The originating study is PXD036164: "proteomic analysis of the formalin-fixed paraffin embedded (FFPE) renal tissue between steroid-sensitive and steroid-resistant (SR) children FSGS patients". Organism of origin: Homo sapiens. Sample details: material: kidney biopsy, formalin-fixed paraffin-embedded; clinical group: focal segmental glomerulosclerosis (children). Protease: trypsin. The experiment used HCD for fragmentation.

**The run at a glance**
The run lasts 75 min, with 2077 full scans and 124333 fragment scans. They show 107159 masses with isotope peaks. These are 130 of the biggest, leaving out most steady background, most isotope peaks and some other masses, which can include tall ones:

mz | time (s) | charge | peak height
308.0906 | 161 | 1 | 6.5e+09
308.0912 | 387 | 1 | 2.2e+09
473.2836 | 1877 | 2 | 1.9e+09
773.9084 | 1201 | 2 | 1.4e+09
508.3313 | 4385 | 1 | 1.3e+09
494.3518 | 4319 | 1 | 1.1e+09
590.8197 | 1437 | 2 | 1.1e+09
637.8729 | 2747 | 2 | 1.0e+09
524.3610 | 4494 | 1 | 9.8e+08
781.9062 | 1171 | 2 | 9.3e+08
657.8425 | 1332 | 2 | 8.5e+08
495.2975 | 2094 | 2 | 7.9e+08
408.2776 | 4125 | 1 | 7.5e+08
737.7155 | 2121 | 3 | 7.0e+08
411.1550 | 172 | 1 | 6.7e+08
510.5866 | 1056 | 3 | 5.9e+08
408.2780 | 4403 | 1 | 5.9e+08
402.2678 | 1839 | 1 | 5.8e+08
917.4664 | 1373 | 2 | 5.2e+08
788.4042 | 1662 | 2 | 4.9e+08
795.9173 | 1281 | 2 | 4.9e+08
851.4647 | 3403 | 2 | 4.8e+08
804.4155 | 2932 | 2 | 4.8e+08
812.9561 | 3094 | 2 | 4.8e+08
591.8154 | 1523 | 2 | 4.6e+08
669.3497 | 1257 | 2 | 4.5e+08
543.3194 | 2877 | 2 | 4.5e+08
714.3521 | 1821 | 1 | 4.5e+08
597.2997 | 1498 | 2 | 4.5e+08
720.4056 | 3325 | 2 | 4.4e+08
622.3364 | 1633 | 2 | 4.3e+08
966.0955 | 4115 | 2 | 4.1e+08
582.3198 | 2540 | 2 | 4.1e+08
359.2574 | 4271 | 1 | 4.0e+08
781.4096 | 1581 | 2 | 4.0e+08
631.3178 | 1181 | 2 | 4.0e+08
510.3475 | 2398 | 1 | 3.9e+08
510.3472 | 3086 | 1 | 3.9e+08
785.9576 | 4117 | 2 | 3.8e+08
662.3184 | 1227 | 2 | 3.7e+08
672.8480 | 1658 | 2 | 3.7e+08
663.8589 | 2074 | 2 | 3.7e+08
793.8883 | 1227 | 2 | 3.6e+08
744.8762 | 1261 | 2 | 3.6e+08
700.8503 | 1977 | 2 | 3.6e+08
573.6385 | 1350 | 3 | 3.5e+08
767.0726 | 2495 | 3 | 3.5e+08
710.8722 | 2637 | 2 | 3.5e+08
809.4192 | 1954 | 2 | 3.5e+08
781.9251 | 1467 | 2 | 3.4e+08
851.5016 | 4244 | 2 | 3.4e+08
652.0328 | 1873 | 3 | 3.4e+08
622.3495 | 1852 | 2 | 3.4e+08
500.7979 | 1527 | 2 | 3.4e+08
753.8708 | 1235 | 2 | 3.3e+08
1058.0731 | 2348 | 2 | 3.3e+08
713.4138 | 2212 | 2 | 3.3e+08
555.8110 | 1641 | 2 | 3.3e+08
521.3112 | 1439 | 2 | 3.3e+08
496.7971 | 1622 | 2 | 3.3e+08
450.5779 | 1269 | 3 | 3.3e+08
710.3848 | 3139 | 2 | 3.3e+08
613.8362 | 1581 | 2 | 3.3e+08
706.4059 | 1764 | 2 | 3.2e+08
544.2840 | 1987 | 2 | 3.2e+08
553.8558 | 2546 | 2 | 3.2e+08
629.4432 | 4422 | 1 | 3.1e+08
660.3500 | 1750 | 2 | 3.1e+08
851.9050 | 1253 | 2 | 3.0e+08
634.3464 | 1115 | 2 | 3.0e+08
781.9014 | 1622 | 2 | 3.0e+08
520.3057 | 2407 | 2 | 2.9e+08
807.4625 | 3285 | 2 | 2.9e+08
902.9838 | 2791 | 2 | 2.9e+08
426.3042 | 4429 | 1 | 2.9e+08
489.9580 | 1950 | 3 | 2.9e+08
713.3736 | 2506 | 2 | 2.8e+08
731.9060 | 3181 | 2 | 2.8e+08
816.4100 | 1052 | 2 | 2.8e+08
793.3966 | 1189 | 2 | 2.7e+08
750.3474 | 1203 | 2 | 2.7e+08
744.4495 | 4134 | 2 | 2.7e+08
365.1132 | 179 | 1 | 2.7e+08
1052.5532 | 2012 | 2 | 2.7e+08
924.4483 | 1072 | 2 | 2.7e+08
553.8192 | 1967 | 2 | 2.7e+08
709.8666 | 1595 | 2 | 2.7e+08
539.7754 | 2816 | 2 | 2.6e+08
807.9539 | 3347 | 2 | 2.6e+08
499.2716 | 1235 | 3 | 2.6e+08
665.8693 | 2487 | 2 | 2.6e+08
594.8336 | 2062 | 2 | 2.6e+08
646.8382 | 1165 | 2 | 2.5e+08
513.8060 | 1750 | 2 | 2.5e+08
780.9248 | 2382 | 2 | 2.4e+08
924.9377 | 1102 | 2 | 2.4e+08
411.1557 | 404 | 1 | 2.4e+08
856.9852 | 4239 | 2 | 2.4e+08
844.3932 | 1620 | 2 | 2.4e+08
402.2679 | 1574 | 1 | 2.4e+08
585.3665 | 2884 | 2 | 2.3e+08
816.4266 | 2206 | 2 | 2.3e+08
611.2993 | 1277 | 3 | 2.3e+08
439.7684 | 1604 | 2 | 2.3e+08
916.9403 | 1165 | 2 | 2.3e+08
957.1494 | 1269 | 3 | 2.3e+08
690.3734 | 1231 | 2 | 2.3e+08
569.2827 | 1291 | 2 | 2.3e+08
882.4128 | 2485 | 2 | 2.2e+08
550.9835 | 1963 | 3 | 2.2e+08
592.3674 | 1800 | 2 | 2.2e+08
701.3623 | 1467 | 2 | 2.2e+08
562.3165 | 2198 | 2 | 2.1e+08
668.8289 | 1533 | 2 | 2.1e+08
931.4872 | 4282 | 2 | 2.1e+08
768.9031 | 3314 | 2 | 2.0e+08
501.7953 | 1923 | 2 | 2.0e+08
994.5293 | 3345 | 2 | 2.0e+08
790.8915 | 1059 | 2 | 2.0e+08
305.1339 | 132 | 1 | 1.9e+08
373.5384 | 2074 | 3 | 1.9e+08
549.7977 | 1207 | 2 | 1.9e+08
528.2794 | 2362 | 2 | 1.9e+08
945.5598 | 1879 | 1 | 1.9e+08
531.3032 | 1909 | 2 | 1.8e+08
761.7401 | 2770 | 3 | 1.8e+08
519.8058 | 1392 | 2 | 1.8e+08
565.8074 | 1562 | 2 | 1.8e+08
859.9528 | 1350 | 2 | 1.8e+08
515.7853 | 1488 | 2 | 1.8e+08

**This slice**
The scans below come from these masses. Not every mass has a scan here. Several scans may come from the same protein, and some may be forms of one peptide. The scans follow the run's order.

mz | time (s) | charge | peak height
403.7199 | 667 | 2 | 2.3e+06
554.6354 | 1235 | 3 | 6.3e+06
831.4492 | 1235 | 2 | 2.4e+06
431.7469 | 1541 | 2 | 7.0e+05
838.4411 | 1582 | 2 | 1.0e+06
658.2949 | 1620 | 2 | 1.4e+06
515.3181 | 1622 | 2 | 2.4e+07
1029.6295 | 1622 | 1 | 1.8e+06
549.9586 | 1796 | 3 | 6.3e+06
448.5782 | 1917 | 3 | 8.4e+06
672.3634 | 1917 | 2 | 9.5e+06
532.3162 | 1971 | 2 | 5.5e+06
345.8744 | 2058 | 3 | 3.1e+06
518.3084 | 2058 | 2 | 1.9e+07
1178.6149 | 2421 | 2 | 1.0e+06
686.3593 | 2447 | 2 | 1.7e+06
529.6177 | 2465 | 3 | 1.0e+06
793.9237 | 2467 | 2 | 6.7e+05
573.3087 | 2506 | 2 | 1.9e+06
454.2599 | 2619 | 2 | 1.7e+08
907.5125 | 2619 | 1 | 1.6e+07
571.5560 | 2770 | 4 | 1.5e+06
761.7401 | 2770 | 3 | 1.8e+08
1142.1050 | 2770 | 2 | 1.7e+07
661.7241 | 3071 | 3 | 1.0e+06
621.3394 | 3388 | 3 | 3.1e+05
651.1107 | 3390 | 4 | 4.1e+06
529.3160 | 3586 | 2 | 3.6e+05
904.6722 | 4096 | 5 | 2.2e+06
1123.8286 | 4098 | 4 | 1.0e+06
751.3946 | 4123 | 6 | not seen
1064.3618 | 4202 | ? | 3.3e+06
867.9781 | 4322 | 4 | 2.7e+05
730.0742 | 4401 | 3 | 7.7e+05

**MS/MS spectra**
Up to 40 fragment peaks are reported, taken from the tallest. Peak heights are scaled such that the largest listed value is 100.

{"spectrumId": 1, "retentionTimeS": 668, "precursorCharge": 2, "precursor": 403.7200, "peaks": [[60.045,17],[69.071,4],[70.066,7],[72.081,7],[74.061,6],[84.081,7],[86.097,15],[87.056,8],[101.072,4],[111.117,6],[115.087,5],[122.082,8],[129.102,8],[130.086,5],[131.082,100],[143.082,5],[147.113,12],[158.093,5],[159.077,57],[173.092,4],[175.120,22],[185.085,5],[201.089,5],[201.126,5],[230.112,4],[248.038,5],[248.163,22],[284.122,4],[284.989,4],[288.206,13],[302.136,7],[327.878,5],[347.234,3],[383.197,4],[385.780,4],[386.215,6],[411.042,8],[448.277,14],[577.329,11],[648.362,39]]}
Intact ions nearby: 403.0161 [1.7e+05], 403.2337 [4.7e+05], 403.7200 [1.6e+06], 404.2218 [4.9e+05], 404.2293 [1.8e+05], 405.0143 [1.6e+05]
Peak assignments: y1 147.113 | y2 248.163 | y3 347.234 | y4 448.277 | y5 577.329 | y6 648.362 | b2 159.077 | b3 230.112 | y1-H2O 129.102 | y1-NH3 130.086 | a1 60.045 | a2 131.082 | int. AA-CO 115.087 | int. AA 143.082 | int. AE-CO 173.092 | int. AE 201.089 | int. TV 201.126 | int. AET 302.136 | imm. V 72.081 | imm. T 74.061 | imm. K-NH3 84.081
Candidate: SAAETVTK
Probability correct: 0.99
From: 10 kDa heat shock protein, mitochondrial (HSPE1, P61604)

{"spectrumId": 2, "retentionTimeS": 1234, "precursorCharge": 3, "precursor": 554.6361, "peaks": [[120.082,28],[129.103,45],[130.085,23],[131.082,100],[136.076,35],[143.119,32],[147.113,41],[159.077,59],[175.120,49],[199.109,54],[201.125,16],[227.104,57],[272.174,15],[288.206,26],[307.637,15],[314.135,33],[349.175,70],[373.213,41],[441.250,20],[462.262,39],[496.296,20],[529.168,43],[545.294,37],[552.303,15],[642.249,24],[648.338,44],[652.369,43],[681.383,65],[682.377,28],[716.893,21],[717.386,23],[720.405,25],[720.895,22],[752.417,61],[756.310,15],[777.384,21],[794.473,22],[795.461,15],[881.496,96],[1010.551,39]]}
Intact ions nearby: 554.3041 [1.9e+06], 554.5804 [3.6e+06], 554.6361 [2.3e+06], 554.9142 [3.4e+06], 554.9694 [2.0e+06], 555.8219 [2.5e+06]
Peak assignments: y1 147.113 | y3 373.213 | y10²⁺ 552.303 | y12²⁺ 652.369 | y13²⁺ 716.893 | y14²⁺ 752.417 | b2 159.077 | y1-H2O 129.103 | y1-NH3 130.085 | a2 131.082
Candidate: SAAETVTK(me)GGIM(ox)LPEK
Probability correct: 0.35
From: 10 kDa heat shock protein, mitochondrial (HSPE1, P61604), if the peptide is right

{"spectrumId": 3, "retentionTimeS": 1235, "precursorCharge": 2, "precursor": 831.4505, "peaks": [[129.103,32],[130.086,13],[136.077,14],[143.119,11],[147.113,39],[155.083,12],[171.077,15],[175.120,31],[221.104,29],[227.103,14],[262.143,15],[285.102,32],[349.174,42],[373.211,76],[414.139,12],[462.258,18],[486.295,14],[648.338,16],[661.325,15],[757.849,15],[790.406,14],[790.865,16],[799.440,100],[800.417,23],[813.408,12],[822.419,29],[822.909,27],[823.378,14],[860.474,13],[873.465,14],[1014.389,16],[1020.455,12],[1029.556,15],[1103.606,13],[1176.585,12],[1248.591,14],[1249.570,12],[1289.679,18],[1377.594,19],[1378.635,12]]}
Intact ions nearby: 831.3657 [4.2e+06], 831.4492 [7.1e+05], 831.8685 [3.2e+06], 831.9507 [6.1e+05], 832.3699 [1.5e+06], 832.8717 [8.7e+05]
Peak assignments: y1 147.113 | y3 373.211 | y4 486.295 | y10 1103.606 | b11 1029.556 | b12 1176.585 | b13 1289.679 | y1-H2O 129.103 | y1-NH3 130.086 | precursor-CH4SO²⁺ 799.440
Candidate: SAAETVTK(me)GGIM(ox)LPEK
Probability correct: 0.35
From: 10 kDa heat shock protein, mitochondrial (HSPE1, P61604), if the peptide is right

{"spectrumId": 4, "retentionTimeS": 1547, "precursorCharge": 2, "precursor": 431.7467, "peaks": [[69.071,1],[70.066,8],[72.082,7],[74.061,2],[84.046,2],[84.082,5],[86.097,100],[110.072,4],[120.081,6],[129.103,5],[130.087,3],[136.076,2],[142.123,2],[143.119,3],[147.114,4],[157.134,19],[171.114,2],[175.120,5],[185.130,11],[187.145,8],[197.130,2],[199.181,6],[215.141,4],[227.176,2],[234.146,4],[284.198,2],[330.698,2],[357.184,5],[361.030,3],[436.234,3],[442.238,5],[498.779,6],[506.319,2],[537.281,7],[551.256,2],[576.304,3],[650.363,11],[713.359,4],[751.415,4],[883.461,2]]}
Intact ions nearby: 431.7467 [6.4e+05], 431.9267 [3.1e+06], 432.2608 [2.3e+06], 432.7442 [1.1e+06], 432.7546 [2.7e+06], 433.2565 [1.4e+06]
Peak assignments: -
Candidate: unknown

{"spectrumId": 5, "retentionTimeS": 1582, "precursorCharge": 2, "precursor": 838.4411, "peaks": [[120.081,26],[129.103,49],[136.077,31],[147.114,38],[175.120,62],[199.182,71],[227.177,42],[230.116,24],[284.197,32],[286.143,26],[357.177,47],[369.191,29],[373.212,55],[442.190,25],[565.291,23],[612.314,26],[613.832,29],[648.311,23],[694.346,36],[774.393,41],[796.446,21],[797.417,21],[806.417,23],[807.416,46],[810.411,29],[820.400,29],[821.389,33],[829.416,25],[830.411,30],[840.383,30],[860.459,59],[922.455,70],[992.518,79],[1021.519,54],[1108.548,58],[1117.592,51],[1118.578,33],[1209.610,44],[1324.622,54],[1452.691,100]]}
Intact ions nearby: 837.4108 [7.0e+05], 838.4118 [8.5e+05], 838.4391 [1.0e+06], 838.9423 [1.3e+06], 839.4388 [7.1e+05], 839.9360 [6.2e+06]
Peak assignments: y1 147.114 | y3 373.212 | y8 860.459 | y10 1117.592 | b3 230.116 | y1-H2O 129.103 | b5-H2O 442.190 | precursor-H2O²⁺ 829.416
Candidate: SAAETVTK(fo)GGIM(ox)LPEK
Probability correct: 0.40
From: 10 kDa heat shock protein, mitochondrial (HSPE1, P61604), if the peptide is right

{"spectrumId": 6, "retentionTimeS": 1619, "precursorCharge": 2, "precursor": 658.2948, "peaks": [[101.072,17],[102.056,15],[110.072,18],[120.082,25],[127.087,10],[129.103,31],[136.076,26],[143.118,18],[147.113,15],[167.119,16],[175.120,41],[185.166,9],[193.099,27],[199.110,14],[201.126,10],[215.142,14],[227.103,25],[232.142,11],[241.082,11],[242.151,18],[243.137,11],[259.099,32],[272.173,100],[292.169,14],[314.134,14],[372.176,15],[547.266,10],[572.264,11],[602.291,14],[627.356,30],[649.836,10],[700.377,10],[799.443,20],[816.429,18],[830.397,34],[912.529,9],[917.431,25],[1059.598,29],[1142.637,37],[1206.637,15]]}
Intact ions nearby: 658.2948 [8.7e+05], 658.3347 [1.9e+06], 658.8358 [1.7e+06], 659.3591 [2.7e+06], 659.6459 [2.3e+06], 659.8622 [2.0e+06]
Peak assignments: y1 175.120 | y2 232.142 | y4 547.266 | y6 830.397 | y7 917.431 | y9²⁺ 572.264 | imm. E 102.056
Candidate: GDPESPWWEGR
Probability correct: 0.99
From: Guanine nucleotide exchange factor VAV2 (VAV2, P52735)

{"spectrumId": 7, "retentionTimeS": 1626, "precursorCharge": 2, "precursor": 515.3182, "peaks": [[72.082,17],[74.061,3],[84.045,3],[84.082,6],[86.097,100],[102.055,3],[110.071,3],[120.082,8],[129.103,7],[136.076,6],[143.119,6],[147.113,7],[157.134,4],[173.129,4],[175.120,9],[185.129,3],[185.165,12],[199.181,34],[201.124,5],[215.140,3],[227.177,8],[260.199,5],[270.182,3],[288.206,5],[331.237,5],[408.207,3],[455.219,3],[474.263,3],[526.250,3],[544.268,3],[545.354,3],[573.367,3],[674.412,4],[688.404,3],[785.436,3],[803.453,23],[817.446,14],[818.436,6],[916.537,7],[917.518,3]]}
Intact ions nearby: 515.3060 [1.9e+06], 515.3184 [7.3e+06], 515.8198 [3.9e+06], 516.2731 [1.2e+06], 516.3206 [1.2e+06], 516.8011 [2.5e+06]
Peak assignments: y1 147.113 | y2 260.199 | y3 331.237 | y6 674.412 | y7 803.453 | y8 916.537 | b2 227.177 | y1-H2O 129.103 | y7-H2O 785.436 | a2 199.181 | int. LA-CO 157.134 | int. LA 185.129 | int. TL 215.140 | imm. T 74.061 | imm. E-H2O 84.045 | imm. K-NH3 84.082 | imm. L/I 86.097 | imm. E 102.055
Candidate: IIEETLALK
Probability correct: 0.99
From: Actin-related protein 2/3 complex subunit 2 (ARPC2, O15144)

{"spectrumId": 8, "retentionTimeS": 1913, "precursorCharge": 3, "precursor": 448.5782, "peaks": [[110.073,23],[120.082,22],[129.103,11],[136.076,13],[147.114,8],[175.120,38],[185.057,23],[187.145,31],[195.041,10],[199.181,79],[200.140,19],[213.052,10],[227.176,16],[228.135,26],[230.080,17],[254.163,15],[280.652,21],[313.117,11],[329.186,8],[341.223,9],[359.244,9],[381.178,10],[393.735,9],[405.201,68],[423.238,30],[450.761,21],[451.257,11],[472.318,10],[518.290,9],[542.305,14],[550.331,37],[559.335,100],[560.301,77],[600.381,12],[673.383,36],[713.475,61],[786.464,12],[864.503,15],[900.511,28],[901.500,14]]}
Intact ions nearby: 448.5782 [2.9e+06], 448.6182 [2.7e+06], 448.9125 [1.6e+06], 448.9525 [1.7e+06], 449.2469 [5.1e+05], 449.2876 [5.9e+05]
Peak assignments: y1 175.120 | y3 423.238 | y4 560.301 | y4²⁺ 280.652 | y5 673.383 | y6 786.464 | y6²⁺ 393.735 | y7 900.511 | y7²⁺ 450.761 | b2 230.080 | b2-NH3 213.052 | b3-H2O 313.117 | int. NTI 329.186 | int. INL 341.223 | imm. H 110.073 | imm. F 120.082
Candidate: DNTINLIHTFR
Probability correct: 0.99
From: Actin-related protein 2/3 complex subunit 2 (ARPC2, O15144)

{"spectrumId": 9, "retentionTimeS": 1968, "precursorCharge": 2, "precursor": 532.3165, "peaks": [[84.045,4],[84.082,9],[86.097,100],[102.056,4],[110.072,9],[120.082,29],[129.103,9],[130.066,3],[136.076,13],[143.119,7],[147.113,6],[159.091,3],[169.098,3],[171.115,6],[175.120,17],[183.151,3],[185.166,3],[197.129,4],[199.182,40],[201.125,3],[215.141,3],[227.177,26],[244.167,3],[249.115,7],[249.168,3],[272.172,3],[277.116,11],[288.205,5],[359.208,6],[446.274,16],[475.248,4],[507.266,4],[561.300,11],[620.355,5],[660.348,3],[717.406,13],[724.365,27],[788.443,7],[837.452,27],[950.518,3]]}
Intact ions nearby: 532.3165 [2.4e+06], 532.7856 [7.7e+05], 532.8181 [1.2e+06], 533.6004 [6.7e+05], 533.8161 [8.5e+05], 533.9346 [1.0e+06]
Peak assignments: y1 175.120 | y2 288.205 | y7 837.452 | b2 227.177 | a2 199.182 | int. LG-CO 143.119 | int. LG 171.115 | int. SL 201.125 | imm. E-H2O 84.045 | imm. L/I 86.097 | imm. E 102.056 | imm. Y 136.076
Candidate: ILGLEYSLR
Probability correct: 0.90
Lower-ranked matches: ILLGEYSLR (prob. 0.05)
From: 3'-5' exoribonuclease HELZ2 (HELZ2, Q9BYK8)

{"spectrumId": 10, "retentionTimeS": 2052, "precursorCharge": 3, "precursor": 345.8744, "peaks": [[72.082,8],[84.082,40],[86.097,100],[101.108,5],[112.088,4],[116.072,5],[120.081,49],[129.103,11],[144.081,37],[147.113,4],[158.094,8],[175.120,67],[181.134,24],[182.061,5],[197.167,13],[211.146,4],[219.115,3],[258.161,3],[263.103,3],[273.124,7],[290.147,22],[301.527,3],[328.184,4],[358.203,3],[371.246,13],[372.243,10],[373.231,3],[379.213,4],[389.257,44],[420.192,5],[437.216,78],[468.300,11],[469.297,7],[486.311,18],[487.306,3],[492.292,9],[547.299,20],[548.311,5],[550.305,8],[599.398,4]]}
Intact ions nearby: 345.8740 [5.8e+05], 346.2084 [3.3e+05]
Peak assignments: y1 175.120 | y2 290.147 | y3 437.216 | y3²⁺ 219.115 | y4 550.305 | b3 389.257 | b4 486.311 | b5 599.398 | y1-NH3 158.094 | y2-NH3 273.124 | y3-NH3 420.192 | b2-H2O 258.161 | b3-H2O 371.246 | b4-H2O 468.300 | a1 101.108 | int. LP 211.146 | int. FD 263.103 | imm. K-NH3 84.082 | imm. L/I 86.097 | imm. R-NH3 112.088 | imm. F 120.081
Candidate: KFLPLFDR
Probability correct: 0.99
From: 10 kDa heat shock protein, mitochondrial (HSPE1, P61604)

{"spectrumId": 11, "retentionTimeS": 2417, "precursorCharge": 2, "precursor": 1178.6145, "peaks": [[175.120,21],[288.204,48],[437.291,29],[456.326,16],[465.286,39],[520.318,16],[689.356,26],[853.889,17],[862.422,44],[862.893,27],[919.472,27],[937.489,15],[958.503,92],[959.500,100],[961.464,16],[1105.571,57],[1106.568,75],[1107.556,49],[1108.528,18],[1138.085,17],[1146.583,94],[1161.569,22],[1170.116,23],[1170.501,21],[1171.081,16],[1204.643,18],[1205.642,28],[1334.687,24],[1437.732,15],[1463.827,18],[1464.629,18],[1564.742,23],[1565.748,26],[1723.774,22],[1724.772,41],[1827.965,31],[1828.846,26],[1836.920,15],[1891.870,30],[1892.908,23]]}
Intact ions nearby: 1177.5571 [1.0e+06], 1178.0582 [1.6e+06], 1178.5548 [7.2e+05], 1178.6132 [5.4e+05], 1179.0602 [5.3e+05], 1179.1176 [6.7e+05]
Peak assignments: y4 520.318 | b4 465.286 | b8 937.489 | b13 1437.732 | b15 1723.774 | b15²⁺ 862.422 | b16 1836.920 | b19²⁺ 1105.571 | b8-H2O 919.472 | b15-NH3²⁺ 853.889 | a4 437.291 | precursor-NH3²⁺ 1170.116 | b15 M+1 1724.772
Candidate: IITHPNFNGNTLDND(cam)IM(ox)LIK
Probability correct: 0.35
From: Trypsin (P00761, Sus scrofa), a common contaminant, if the peptide is right

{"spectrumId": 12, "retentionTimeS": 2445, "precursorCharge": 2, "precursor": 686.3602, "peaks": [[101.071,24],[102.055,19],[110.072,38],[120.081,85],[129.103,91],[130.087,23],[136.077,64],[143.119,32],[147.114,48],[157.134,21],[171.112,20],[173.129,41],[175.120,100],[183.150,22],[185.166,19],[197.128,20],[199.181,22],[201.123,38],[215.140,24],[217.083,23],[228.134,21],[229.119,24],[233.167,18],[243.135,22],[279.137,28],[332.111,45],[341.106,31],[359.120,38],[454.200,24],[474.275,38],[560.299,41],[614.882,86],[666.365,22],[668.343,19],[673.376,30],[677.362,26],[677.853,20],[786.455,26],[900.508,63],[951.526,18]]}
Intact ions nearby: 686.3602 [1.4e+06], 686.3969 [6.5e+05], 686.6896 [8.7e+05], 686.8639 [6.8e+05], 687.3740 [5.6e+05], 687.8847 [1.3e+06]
Compared with scan 8, the neutral mass is about 27.99 Da heavier. Recurring here: scan 8's y1, y4, y5, y6 and y7.
Peak assignments: y1 175.120 | y4 560.299 | y5 673.376 | y6 786.455 | y7 900.508 | b3 359.120 | b3-H2O 341.106 | b4-H2O 454.200 | precursor-H2O²⁺ 677.362 | precursor-NH3²⁺ 677.853 | imm. H 110.072 | imm. F 120.081
Candidate: (fo)-DNTINLIHTFR
Probability correct: 0.85
From: Actin-related protein 2/3 complex subunit 2 (ARPC2, O15144)

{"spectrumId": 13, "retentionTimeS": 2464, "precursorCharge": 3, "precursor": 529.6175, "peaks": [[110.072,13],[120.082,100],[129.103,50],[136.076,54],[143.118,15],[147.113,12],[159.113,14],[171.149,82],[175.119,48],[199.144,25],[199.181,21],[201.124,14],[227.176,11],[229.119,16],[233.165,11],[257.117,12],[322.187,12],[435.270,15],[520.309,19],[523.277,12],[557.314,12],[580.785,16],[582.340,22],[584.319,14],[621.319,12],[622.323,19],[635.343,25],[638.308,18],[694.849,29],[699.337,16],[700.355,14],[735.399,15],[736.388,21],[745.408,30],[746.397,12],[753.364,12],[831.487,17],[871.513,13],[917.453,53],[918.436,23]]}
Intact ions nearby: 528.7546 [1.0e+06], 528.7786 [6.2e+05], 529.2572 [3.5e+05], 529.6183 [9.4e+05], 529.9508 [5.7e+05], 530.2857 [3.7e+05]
Peak assignments: y1 175.119 | y2 322.187 | y3 435.270 | y4 582.340 | y5 745.408 | y6 917.453 | y7²⁺ 523.277 | y8²⁺ 580.785 | y9²⁺ 638.308 | y10²⁺ 694.849 | b2 199.144 | a2 171.149 | int. LD-CO 201.124 | int. LD 229.119 | imm. F 120.082 | imm. Y 136.076
Candidate: VVLDDKD(cam)YFLFR
Probability correct: 0.90
From: 10 kDa heat shock protein, mitochondrial (HSPE1, P61604)

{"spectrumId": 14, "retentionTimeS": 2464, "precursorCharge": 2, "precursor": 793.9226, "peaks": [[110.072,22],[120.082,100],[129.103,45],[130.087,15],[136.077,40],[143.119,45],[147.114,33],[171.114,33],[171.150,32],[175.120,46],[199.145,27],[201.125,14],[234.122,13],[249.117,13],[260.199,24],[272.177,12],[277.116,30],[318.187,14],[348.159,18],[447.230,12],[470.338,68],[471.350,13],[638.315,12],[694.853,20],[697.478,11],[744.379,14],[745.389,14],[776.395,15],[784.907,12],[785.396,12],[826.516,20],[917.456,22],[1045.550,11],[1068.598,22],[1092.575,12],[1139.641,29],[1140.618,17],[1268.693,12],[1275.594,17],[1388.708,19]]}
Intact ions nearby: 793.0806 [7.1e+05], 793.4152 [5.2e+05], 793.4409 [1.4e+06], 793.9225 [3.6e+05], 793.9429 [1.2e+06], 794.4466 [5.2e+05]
Same neutral mass as scan 13, in a different charge state and at about the same time. Recurring here: that scan's b2, y1, y6, y9²⁺ and y10²⁺.
Peak assignments: y1 175.120 | y5 745.389 | y6 917.456 | y7 1045.550 | y9 1275.594 | y9²⁺ 638.315 | y10 1388.708 | y10²⁺ 694.853 | y11²⁺ 744.379 | b2 199.145 | a2 171.150 | precursor-H2O²⁺ 784.907 | precursor-NH3²⁺ 785.396 | imm. F 120.082 | imm. Y 136.077
Candidate: VVLDDKD(cam)YFLFR
Probability correct: 0.55
From: 10 kDa heat shock protein, mitochondrial (HSPE1, P61604), if the peptide is right

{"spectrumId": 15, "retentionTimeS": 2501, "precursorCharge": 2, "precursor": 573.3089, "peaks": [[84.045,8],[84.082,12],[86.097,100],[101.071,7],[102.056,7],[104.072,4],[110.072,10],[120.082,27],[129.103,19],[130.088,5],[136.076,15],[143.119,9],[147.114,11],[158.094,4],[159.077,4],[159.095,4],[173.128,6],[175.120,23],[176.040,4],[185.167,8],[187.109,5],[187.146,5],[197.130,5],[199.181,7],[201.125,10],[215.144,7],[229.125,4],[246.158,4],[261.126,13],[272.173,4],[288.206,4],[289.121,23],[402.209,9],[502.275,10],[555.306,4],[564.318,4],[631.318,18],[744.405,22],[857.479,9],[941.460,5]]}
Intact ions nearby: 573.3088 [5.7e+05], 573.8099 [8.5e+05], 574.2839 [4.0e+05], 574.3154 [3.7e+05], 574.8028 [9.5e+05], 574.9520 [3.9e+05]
Peak assignments: y1 175.120 | y4 502.275 | y5 631.318 | y6 744.405 | y7 857.479 | b1 176.040 | b2 289.121 | b3 402.209 | y1-NH3 158.094 | a2 261.126 | imm. E-H2O 84.045 | imm. L/I 86.097 | imm. E 102.056
Candidate: (fo)-M(ox)ILLEVNNR
Probability correct: 0.90
From: Actin-related protein 2/3 complex subunit 2 (ARPC2, O15144)

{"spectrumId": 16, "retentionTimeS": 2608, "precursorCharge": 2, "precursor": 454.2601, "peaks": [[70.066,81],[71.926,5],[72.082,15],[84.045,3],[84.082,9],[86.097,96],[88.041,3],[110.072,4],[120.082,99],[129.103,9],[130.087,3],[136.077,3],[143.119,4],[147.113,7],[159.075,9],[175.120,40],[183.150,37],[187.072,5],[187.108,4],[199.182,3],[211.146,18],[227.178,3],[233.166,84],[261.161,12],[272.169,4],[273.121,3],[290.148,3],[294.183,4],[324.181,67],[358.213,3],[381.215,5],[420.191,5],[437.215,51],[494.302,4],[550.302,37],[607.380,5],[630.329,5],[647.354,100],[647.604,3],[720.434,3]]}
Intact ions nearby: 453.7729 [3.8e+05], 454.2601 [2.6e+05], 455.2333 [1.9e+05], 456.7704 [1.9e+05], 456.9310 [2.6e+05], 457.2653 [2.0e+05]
Compared with scan 10, the neutral mass is about 128.10 Da lighter. The peaks in common include that scan's y1, y2, y3 and y4. Shifted by that mass: that scan's b3 to 261.161 (b2 here), b4 to 358.213 (b3 here).
Peak assignments: y1 175.120 | y2 290.148 | y3 437.215 | y4 550.302 | y5 647.354 | y5²⁺ 324.181 | b2 261.161 | b3 358.213 | y2-NH3 273.121 | y3-NH3 420.191 | y5-NH3 630.329 | a2 233.166 | int. LP-CO 183.150 | int. LP 211.146 | imm. P 70.066 | imm. L/I 86.097 | imm. D 88.041 | imm. F 120.082
Candidate: FLPLFDR
Probability correct: 0.99
From: 10 kDa heat shock protein, mitochondrial (HSPE1, P61604)

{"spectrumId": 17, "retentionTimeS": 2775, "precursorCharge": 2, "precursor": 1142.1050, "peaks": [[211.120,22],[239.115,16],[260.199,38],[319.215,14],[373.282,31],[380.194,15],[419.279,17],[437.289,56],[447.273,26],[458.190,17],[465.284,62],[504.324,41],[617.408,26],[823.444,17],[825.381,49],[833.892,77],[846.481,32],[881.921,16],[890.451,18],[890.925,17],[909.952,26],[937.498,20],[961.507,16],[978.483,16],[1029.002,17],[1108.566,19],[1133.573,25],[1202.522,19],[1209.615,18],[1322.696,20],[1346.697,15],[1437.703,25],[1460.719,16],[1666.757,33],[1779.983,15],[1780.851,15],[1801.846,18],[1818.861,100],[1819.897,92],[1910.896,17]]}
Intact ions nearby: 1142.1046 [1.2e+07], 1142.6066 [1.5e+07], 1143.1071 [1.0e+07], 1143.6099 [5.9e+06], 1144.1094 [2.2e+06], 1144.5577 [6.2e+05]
Peak assignments: y2 260.199 | y3 373.282 | y4 504.324 | y5 617.408 | y7 846.481 | y8 961.507 | y12 1346.697 | y13 1460.719 | y16²⁺ 909.952 | y17²⁺ 978.483 | y18²⁺ 1029.002 | b4 465.284 | b7 823.444 | b8 937.498 | b10 1108.566 | b11 1209.615 | b12 1322.696 | b13 1437.703 | b15 1666.757 | b15²⁺ 833.892 | b16²⁺ 890.451 | b17 1910.896 | y16-NH3 1801.846 | b4-H2O 447.273 | b15-NH3²⁺ 825.381 | b16-NH3²⁺ 881.921 | a4 437.289 | precursor-NH3²⁺ 1133.573 | int. TH-CO 211.120 | int. TH 239.115 | int. LDND 458.190
Candidate: IITHPNFNGNTLDNDIMLIK
Probability correct: 0.99
From: Trypsin (P00761, Sus scrofa), a common contaminant

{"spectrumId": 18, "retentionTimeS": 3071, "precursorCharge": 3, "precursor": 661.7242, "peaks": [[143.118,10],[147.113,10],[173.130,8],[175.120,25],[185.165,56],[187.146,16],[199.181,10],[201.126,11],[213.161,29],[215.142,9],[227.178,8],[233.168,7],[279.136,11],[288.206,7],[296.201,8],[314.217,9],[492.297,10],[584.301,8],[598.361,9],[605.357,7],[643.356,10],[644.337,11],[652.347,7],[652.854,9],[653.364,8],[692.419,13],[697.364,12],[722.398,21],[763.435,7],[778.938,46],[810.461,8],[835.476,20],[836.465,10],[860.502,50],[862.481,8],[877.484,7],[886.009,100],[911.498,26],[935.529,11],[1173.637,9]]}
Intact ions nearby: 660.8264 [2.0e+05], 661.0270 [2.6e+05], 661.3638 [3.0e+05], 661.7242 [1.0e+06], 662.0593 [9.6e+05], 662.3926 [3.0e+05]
Peak assignments: y1 175.120 | y4 492.297 | y6 692.419 | y8 860.502 | y11 1173.637 | y13²⁺ 722.398 | y14²⁺ 778.938 | y15²⁺ 835.476 | y16²⁺ 886.009 | y17²⁺ 935.529 | b2 213.161 | y16-NH3²⁺ 877.484 | b3-H2O 296.201 | a2 185.165 | int. VT-CO 173.130 | int. TL-CO 187.146 | int. LL-CO 199.181 | int. VT 201.126 | int. TL 215.142 | int. LL 227.178
Candidate: LVTLLNRPTDPASLAVFR
Probability correct: 0.99
From: Vitamin K-dependent gamma-carboxylase (GGCX, P38435)

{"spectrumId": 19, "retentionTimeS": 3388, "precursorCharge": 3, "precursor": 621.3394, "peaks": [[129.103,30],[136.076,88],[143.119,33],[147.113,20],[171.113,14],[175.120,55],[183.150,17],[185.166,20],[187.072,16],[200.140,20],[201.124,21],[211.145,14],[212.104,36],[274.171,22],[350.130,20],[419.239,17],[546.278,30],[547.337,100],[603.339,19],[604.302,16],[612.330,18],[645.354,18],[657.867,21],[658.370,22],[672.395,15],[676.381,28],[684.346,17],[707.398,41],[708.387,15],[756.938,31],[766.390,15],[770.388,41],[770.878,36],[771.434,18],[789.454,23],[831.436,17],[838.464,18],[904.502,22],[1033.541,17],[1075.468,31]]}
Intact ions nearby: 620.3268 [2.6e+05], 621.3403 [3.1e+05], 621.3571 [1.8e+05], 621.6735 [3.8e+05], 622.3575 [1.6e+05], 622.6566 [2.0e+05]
Peak assignments: y1 175.120 | y4 546.278 | y5 645.354 | y11²⁺ 657.867 | y12²⁺ 707.398 | y13²⁺ 756.938 | y14²⁺ 838.464 | b2 187.072 | b3 350.130 | imm. Y 136.076 | y11²⁺ M+1 658.370
Candidate: GEYVVAK(me)LDDLVNWAR
Probability correct: 0.25
Lower-ranked matches: GEYVVAKLDD(me)LVNWAR (prob. 0.05); GEYVVAKLD(me)DLVNWAR (prob. 0.05)
From: NADH dehydrogenase [ubiquinone] iron-sulfur protein 7, mitochondrial (NDUFS7, O75251), if the peptide is right

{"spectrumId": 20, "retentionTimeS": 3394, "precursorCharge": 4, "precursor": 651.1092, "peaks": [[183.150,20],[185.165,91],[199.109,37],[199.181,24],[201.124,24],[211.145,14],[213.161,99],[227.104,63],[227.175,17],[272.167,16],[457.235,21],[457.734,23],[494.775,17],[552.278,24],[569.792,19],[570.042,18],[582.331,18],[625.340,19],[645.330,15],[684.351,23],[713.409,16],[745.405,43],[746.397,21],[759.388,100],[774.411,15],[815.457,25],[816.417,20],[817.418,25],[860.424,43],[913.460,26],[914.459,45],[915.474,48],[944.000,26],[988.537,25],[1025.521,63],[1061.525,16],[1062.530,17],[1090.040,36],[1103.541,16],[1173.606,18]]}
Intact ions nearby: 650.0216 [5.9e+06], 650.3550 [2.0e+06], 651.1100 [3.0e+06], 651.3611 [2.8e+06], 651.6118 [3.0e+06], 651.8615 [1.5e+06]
Peak assignments: y4 582.331 | y5 745.405 | y6 860.424 | y7 988.537 | y7²⁺ 494.775 | y8 1103.541 | y8²⁺ 552.278 | y16²⁺ 944.000 | y17²⁺ 1025.521 | y18²⁺ 1090.040 | y19³⁺ 759.388 | y19⁴⁺ 569.792 | b2 213.161 | a2 185.165 | int. LL-CO 199.181 | int. PE 227.104 | int. LL 227.175 | y19⁴⁺ M+1 570.042
Candidate: VLLPEYGGTK(me)VVLDDKDYFLFR
Probability correct: 0.30
Lower-ranked matches: VLLPEYGGTKVVLD(me)DKDYFLFR (prob. 0.05)
From: 10 kDa heat shock protein, mitochondrial (HSPE1, P61604), if the peptide is right

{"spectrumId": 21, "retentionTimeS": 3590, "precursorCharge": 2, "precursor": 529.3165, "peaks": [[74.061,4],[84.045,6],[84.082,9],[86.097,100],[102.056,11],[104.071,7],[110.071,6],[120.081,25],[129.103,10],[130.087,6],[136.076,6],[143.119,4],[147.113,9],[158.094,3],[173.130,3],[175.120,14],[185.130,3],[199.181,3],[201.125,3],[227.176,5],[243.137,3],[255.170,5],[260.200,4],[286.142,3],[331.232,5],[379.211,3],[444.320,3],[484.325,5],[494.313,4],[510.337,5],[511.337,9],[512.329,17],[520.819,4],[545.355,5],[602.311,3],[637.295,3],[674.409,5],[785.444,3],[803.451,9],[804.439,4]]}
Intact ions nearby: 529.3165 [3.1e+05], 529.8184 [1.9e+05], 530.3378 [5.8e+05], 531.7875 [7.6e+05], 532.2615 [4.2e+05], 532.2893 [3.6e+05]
Compared with scan 7, this peptide measures about 28.00 Da heavier. Shared peaks include that scan's y1, y2, y3, y6 and y7. Moved by the same mass: that scan's b2 to 255.170.
Peak assignments: y1 147.113 | y2 260.200 | y3 331.232 | y4 444.320 | y5 545.355 | y6 674.409 | y7 803.451 | b2 255.170 | y1-H2O 129.103 | y1-NH3 130.087 | y7-H2O 785.444 | a2 227.176 | int. LA 185.130 | imm. T 74.061 | imm. E-H2O 84.045 | imm. K-NH3 84.082 | imm. L/I 86.097 | imm. E 102.056
Candidate: (fo)-IIEETLALK
Probability correct: 0.85
From: Actin-related protein 2/3 complex subunit 2 (ARPC2, O15144)

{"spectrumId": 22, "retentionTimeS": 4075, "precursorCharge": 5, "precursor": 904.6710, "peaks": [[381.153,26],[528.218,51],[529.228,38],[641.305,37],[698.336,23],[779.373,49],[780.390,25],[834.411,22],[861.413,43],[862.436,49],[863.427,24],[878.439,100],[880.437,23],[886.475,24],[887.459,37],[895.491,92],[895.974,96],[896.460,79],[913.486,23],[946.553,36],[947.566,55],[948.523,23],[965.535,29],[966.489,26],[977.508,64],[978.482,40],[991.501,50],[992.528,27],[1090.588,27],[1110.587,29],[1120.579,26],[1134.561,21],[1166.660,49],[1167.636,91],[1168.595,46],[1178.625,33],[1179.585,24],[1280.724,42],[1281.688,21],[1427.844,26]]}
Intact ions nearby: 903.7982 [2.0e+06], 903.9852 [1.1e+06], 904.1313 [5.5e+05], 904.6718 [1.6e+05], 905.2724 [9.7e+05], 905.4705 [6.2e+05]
Peak assignments: -
Candidate: not identified

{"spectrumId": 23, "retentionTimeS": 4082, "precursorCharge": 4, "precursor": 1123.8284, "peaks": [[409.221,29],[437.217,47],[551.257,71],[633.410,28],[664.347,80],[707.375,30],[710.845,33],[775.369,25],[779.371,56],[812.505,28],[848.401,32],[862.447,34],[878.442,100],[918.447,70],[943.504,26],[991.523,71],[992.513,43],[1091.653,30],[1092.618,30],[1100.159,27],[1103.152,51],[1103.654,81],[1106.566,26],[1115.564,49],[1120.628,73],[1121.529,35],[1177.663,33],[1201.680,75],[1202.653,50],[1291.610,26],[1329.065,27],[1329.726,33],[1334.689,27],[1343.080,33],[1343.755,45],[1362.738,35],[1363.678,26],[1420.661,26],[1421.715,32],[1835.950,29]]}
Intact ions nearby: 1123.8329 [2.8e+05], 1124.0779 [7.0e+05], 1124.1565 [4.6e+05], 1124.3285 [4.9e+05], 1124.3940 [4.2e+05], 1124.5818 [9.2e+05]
Peak assignments: y5 633.410 | y12 1363.678 | y16²⁺ 918.447 | b4 437.217 | b5 551.257 | b6 664.347 | b7 779.371 | b8 878.442 | b9 991.523 | b12 1291.610 | b13 1420.661 | b13²⁺ 710.845 | b15²⁺ 848.401 | a4 409.221
Candidate: LGEHNIDVLEGNEQFINAAKIITHPNFNGN(deam)TLDNDIM(ox)LIK
Probability correct: 0.35
Lower-ranked matches: LGEHNIDVLEGNEQFINAAKIITHPNFNGNTLDN(deam)DIM(ox)LIK (prob. 0.35); LGEHNIDVLEGNEQFINAAKIITHPNFN(deam)GNTLDNDIM(ox)LIK (prob. 0.10)
From: Trypsin (P00761, Sus scrofa), a common contaminant, if the peptide is right

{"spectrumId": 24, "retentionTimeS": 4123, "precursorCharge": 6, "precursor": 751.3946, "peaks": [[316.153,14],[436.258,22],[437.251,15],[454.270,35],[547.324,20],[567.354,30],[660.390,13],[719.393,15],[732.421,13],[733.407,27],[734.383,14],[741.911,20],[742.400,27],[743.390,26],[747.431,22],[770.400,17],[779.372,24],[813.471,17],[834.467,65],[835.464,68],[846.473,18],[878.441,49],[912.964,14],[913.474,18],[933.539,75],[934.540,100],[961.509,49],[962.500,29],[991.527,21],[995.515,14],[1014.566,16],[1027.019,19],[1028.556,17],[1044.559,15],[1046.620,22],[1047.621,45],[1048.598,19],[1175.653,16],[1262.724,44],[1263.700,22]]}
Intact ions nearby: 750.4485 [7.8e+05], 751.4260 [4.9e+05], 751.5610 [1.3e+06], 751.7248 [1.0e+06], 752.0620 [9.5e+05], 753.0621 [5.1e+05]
Peak assignments: y7 846.473 | y8 961.509 | y10 1175.653 | b7 779.372 | b8 878.441 | b9 991.527
Candidate: LGEHNIDVLE(me)GNEQFINAAK(me)IITHPNFNGNTLDNDIMLIK
Probability correct: 0.15
Lower-ranked matches: LGEHNIDVLEGNE(me)QFINAAK(me)IITHPNFNGNTLDNDIMLIK (prob. 0.15)
From: Trypsin (P00761, Sus scrofa), a common contaminant, if the peptide is right

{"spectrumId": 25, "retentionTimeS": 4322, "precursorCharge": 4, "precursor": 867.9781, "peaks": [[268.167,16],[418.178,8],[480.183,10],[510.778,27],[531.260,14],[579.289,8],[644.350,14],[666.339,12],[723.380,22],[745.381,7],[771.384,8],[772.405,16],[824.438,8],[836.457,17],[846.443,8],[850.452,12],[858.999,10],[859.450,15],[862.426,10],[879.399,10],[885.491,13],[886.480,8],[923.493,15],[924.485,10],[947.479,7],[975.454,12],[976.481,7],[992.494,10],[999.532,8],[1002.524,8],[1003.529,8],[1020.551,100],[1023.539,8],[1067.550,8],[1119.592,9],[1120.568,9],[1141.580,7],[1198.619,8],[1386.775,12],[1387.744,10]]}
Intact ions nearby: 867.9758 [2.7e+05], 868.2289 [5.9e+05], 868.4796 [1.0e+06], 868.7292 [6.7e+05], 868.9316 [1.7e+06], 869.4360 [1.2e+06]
Peak assignments: y7 723.380 | y8 836.457 | y9 923.493 | y10 1020.551 | y10²⁺ 510.778 | y14 1386.775 | b4 418.178 | b5 531.260 | b6 644.350 | b7 772.405 | b8 885.491 | b11 1198.619 | y10-H2O 1002.524 | y10-NH3 1003.529 | int. PGL 268.167
Candidate: AM(ox)QALLQIQQGLQTLQTEAPGLVPSLGSFGISR
Probability correct: 0.90
From: Ubiquilin-4 (UBQLN4, Q9NRR5)

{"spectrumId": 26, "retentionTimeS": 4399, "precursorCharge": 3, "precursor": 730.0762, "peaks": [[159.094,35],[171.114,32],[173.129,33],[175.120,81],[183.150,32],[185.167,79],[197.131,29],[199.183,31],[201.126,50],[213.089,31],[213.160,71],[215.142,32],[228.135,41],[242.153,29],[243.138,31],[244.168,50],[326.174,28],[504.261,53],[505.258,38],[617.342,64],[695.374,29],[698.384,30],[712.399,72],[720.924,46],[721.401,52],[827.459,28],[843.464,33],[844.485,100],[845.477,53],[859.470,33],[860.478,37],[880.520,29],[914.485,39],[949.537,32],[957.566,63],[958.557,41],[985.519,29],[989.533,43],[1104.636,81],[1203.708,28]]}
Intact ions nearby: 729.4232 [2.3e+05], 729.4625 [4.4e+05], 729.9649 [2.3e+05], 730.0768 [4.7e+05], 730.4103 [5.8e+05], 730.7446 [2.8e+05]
Peak assignments: y7 844.485 | y8 957.566 | y9 1104.636 | y10 1203.708 | b2 213.160 | b9 914.485 | b10 985.519 | y7-NH3 827.459 | a2 185.167 | int. AAV 242.153
Candidate: LVLSPADM(ox)AAVFINLEDLIK
Probability correct: 0.90
From: Guanine nucleotide exchange factor VAV2 (VAV2, P52735)

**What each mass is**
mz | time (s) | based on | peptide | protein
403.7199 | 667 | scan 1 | SAAETVTK | HSPE1
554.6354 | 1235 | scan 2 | SAAETVTK(me)GGIM(ox)LPEK (only a guess) | HSPE1, if the peptide is right
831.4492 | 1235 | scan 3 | SAAETVTK(me)GGIM(ox)LPEK (only a guess) | HSPE1, if the peptide is right
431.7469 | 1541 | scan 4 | no label | -
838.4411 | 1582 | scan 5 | SAAETVTK(fo)GGIM(ox)LPEK (only a guess) | HSPE1, if the peptide is right
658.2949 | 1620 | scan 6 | GDPESPWWEGR | VAV2
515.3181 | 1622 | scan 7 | IIEETLALK | ARPC2
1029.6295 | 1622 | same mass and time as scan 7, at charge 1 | IIEETLALK | ARPC2
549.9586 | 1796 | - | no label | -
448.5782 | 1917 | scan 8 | DNTINLIHTFR | ARPC2
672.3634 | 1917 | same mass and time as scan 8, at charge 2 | DNTINLIHTFR | ARPC2
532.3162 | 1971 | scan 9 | ILGLEYSLR | HELZ2
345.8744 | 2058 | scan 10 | KFLPLFDR | HSPE1
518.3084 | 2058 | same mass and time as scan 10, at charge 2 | KFLPLFDR | HSPE1
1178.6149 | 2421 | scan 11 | IITHPNFNGNTLDND(cam)IM(ox)LIK (only a guess) | Trypsin (P00761) of Sus scrofa, a contaminant, if the peptide is right
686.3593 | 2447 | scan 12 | (fo)-DNTINLIHTFR | ARPC2
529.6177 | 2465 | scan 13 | VVLDDKD(cam)YFLFR | HSPE1
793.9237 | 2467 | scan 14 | VVLDDKD(cam)YFLFR (uncertain) | HSPE1, if the peptide is right
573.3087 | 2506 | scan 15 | (fo)-M(ox)ILLEVNNR | ARPC2
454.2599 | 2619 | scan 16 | FLPLFDR | HSPE1
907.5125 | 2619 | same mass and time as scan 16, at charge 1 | FLPLFDR | HSPE1
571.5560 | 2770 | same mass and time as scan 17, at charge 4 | IITHPNFNGNTLDNDIMLIK | Trypsin (P00761) of Sus scrofa, a contaminant
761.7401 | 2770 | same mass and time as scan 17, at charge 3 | IITHPNFNGNTLDNDIMLIK | Trypsin (P00761) of Sus scrofa, a contaminant
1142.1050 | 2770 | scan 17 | IITHPNFNGNTLDNDIMLIK | Trypsin (P00761) of Sus scrofa, a contaminant
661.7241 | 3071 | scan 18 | LVTLLNRPTDPASLAVFR | GGCX
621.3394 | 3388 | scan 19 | GEYVVAK(me)LDDLVNWAR (only a guess) | NDUFS7, if the peptide is right
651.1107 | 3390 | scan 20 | VLLPEYGGTK(me)VVLDDKDYFLFR (only a guess) | HSPE1, if the peptide is right
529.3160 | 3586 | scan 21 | (fo)-IIEETLALK | ARPC2
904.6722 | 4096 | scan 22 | no label | -
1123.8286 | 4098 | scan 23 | LGEHNIDVLEGNEQFINAAKIITHPNFNGN(deam)TLDNDIM(ox)LIK (only a guess) | Trypsin (P00761) of Sus scrofa, a contaminant, if the peptide is right
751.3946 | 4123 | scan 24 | LGEHNIDVLE(me)GNEQFINAAK(me)IITHPNFNGNTLDNDIMLIK (only a guess) | Trypsin (P00761) of Sus scrofa, a contaminant, if the peptide is right
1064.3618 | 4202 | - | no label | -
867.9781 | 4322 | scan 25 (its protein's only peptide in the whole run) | AM(ox)QALLQIQQGLQTLQTEAPGLVPSLGSFGISR | UBQLN4 (rests on one peptide)
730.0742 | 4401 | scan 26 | LVLSPADM(ox)AAVFINLEDLIK | VAV2

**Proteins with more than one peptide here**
- Scans 1, 10, 13 and 16: 4 peptides of 10 kDa heat shock protein, mitochondrial (HSPE1, P61604). These scans cover residues 8-15, 21-28 and 81-92 of its 102 residues. Scans 2, 3, 5, 14 and 20 may belong here too.
- Scans 6 and 26: 2 peptides of Guanine nucleotide exchange factor VAV2 (VAV2, P52735). These scans cover residues 230-249 and 622-632 of its 878 residues.
- Scans 7, 8, 12, 15 and 21: 3 peptides of Actin-related protein 2/3 complex subunit 2 (ARPC2, O15144). These scans cover residues 1-18 and 238-248 of its 300 residues.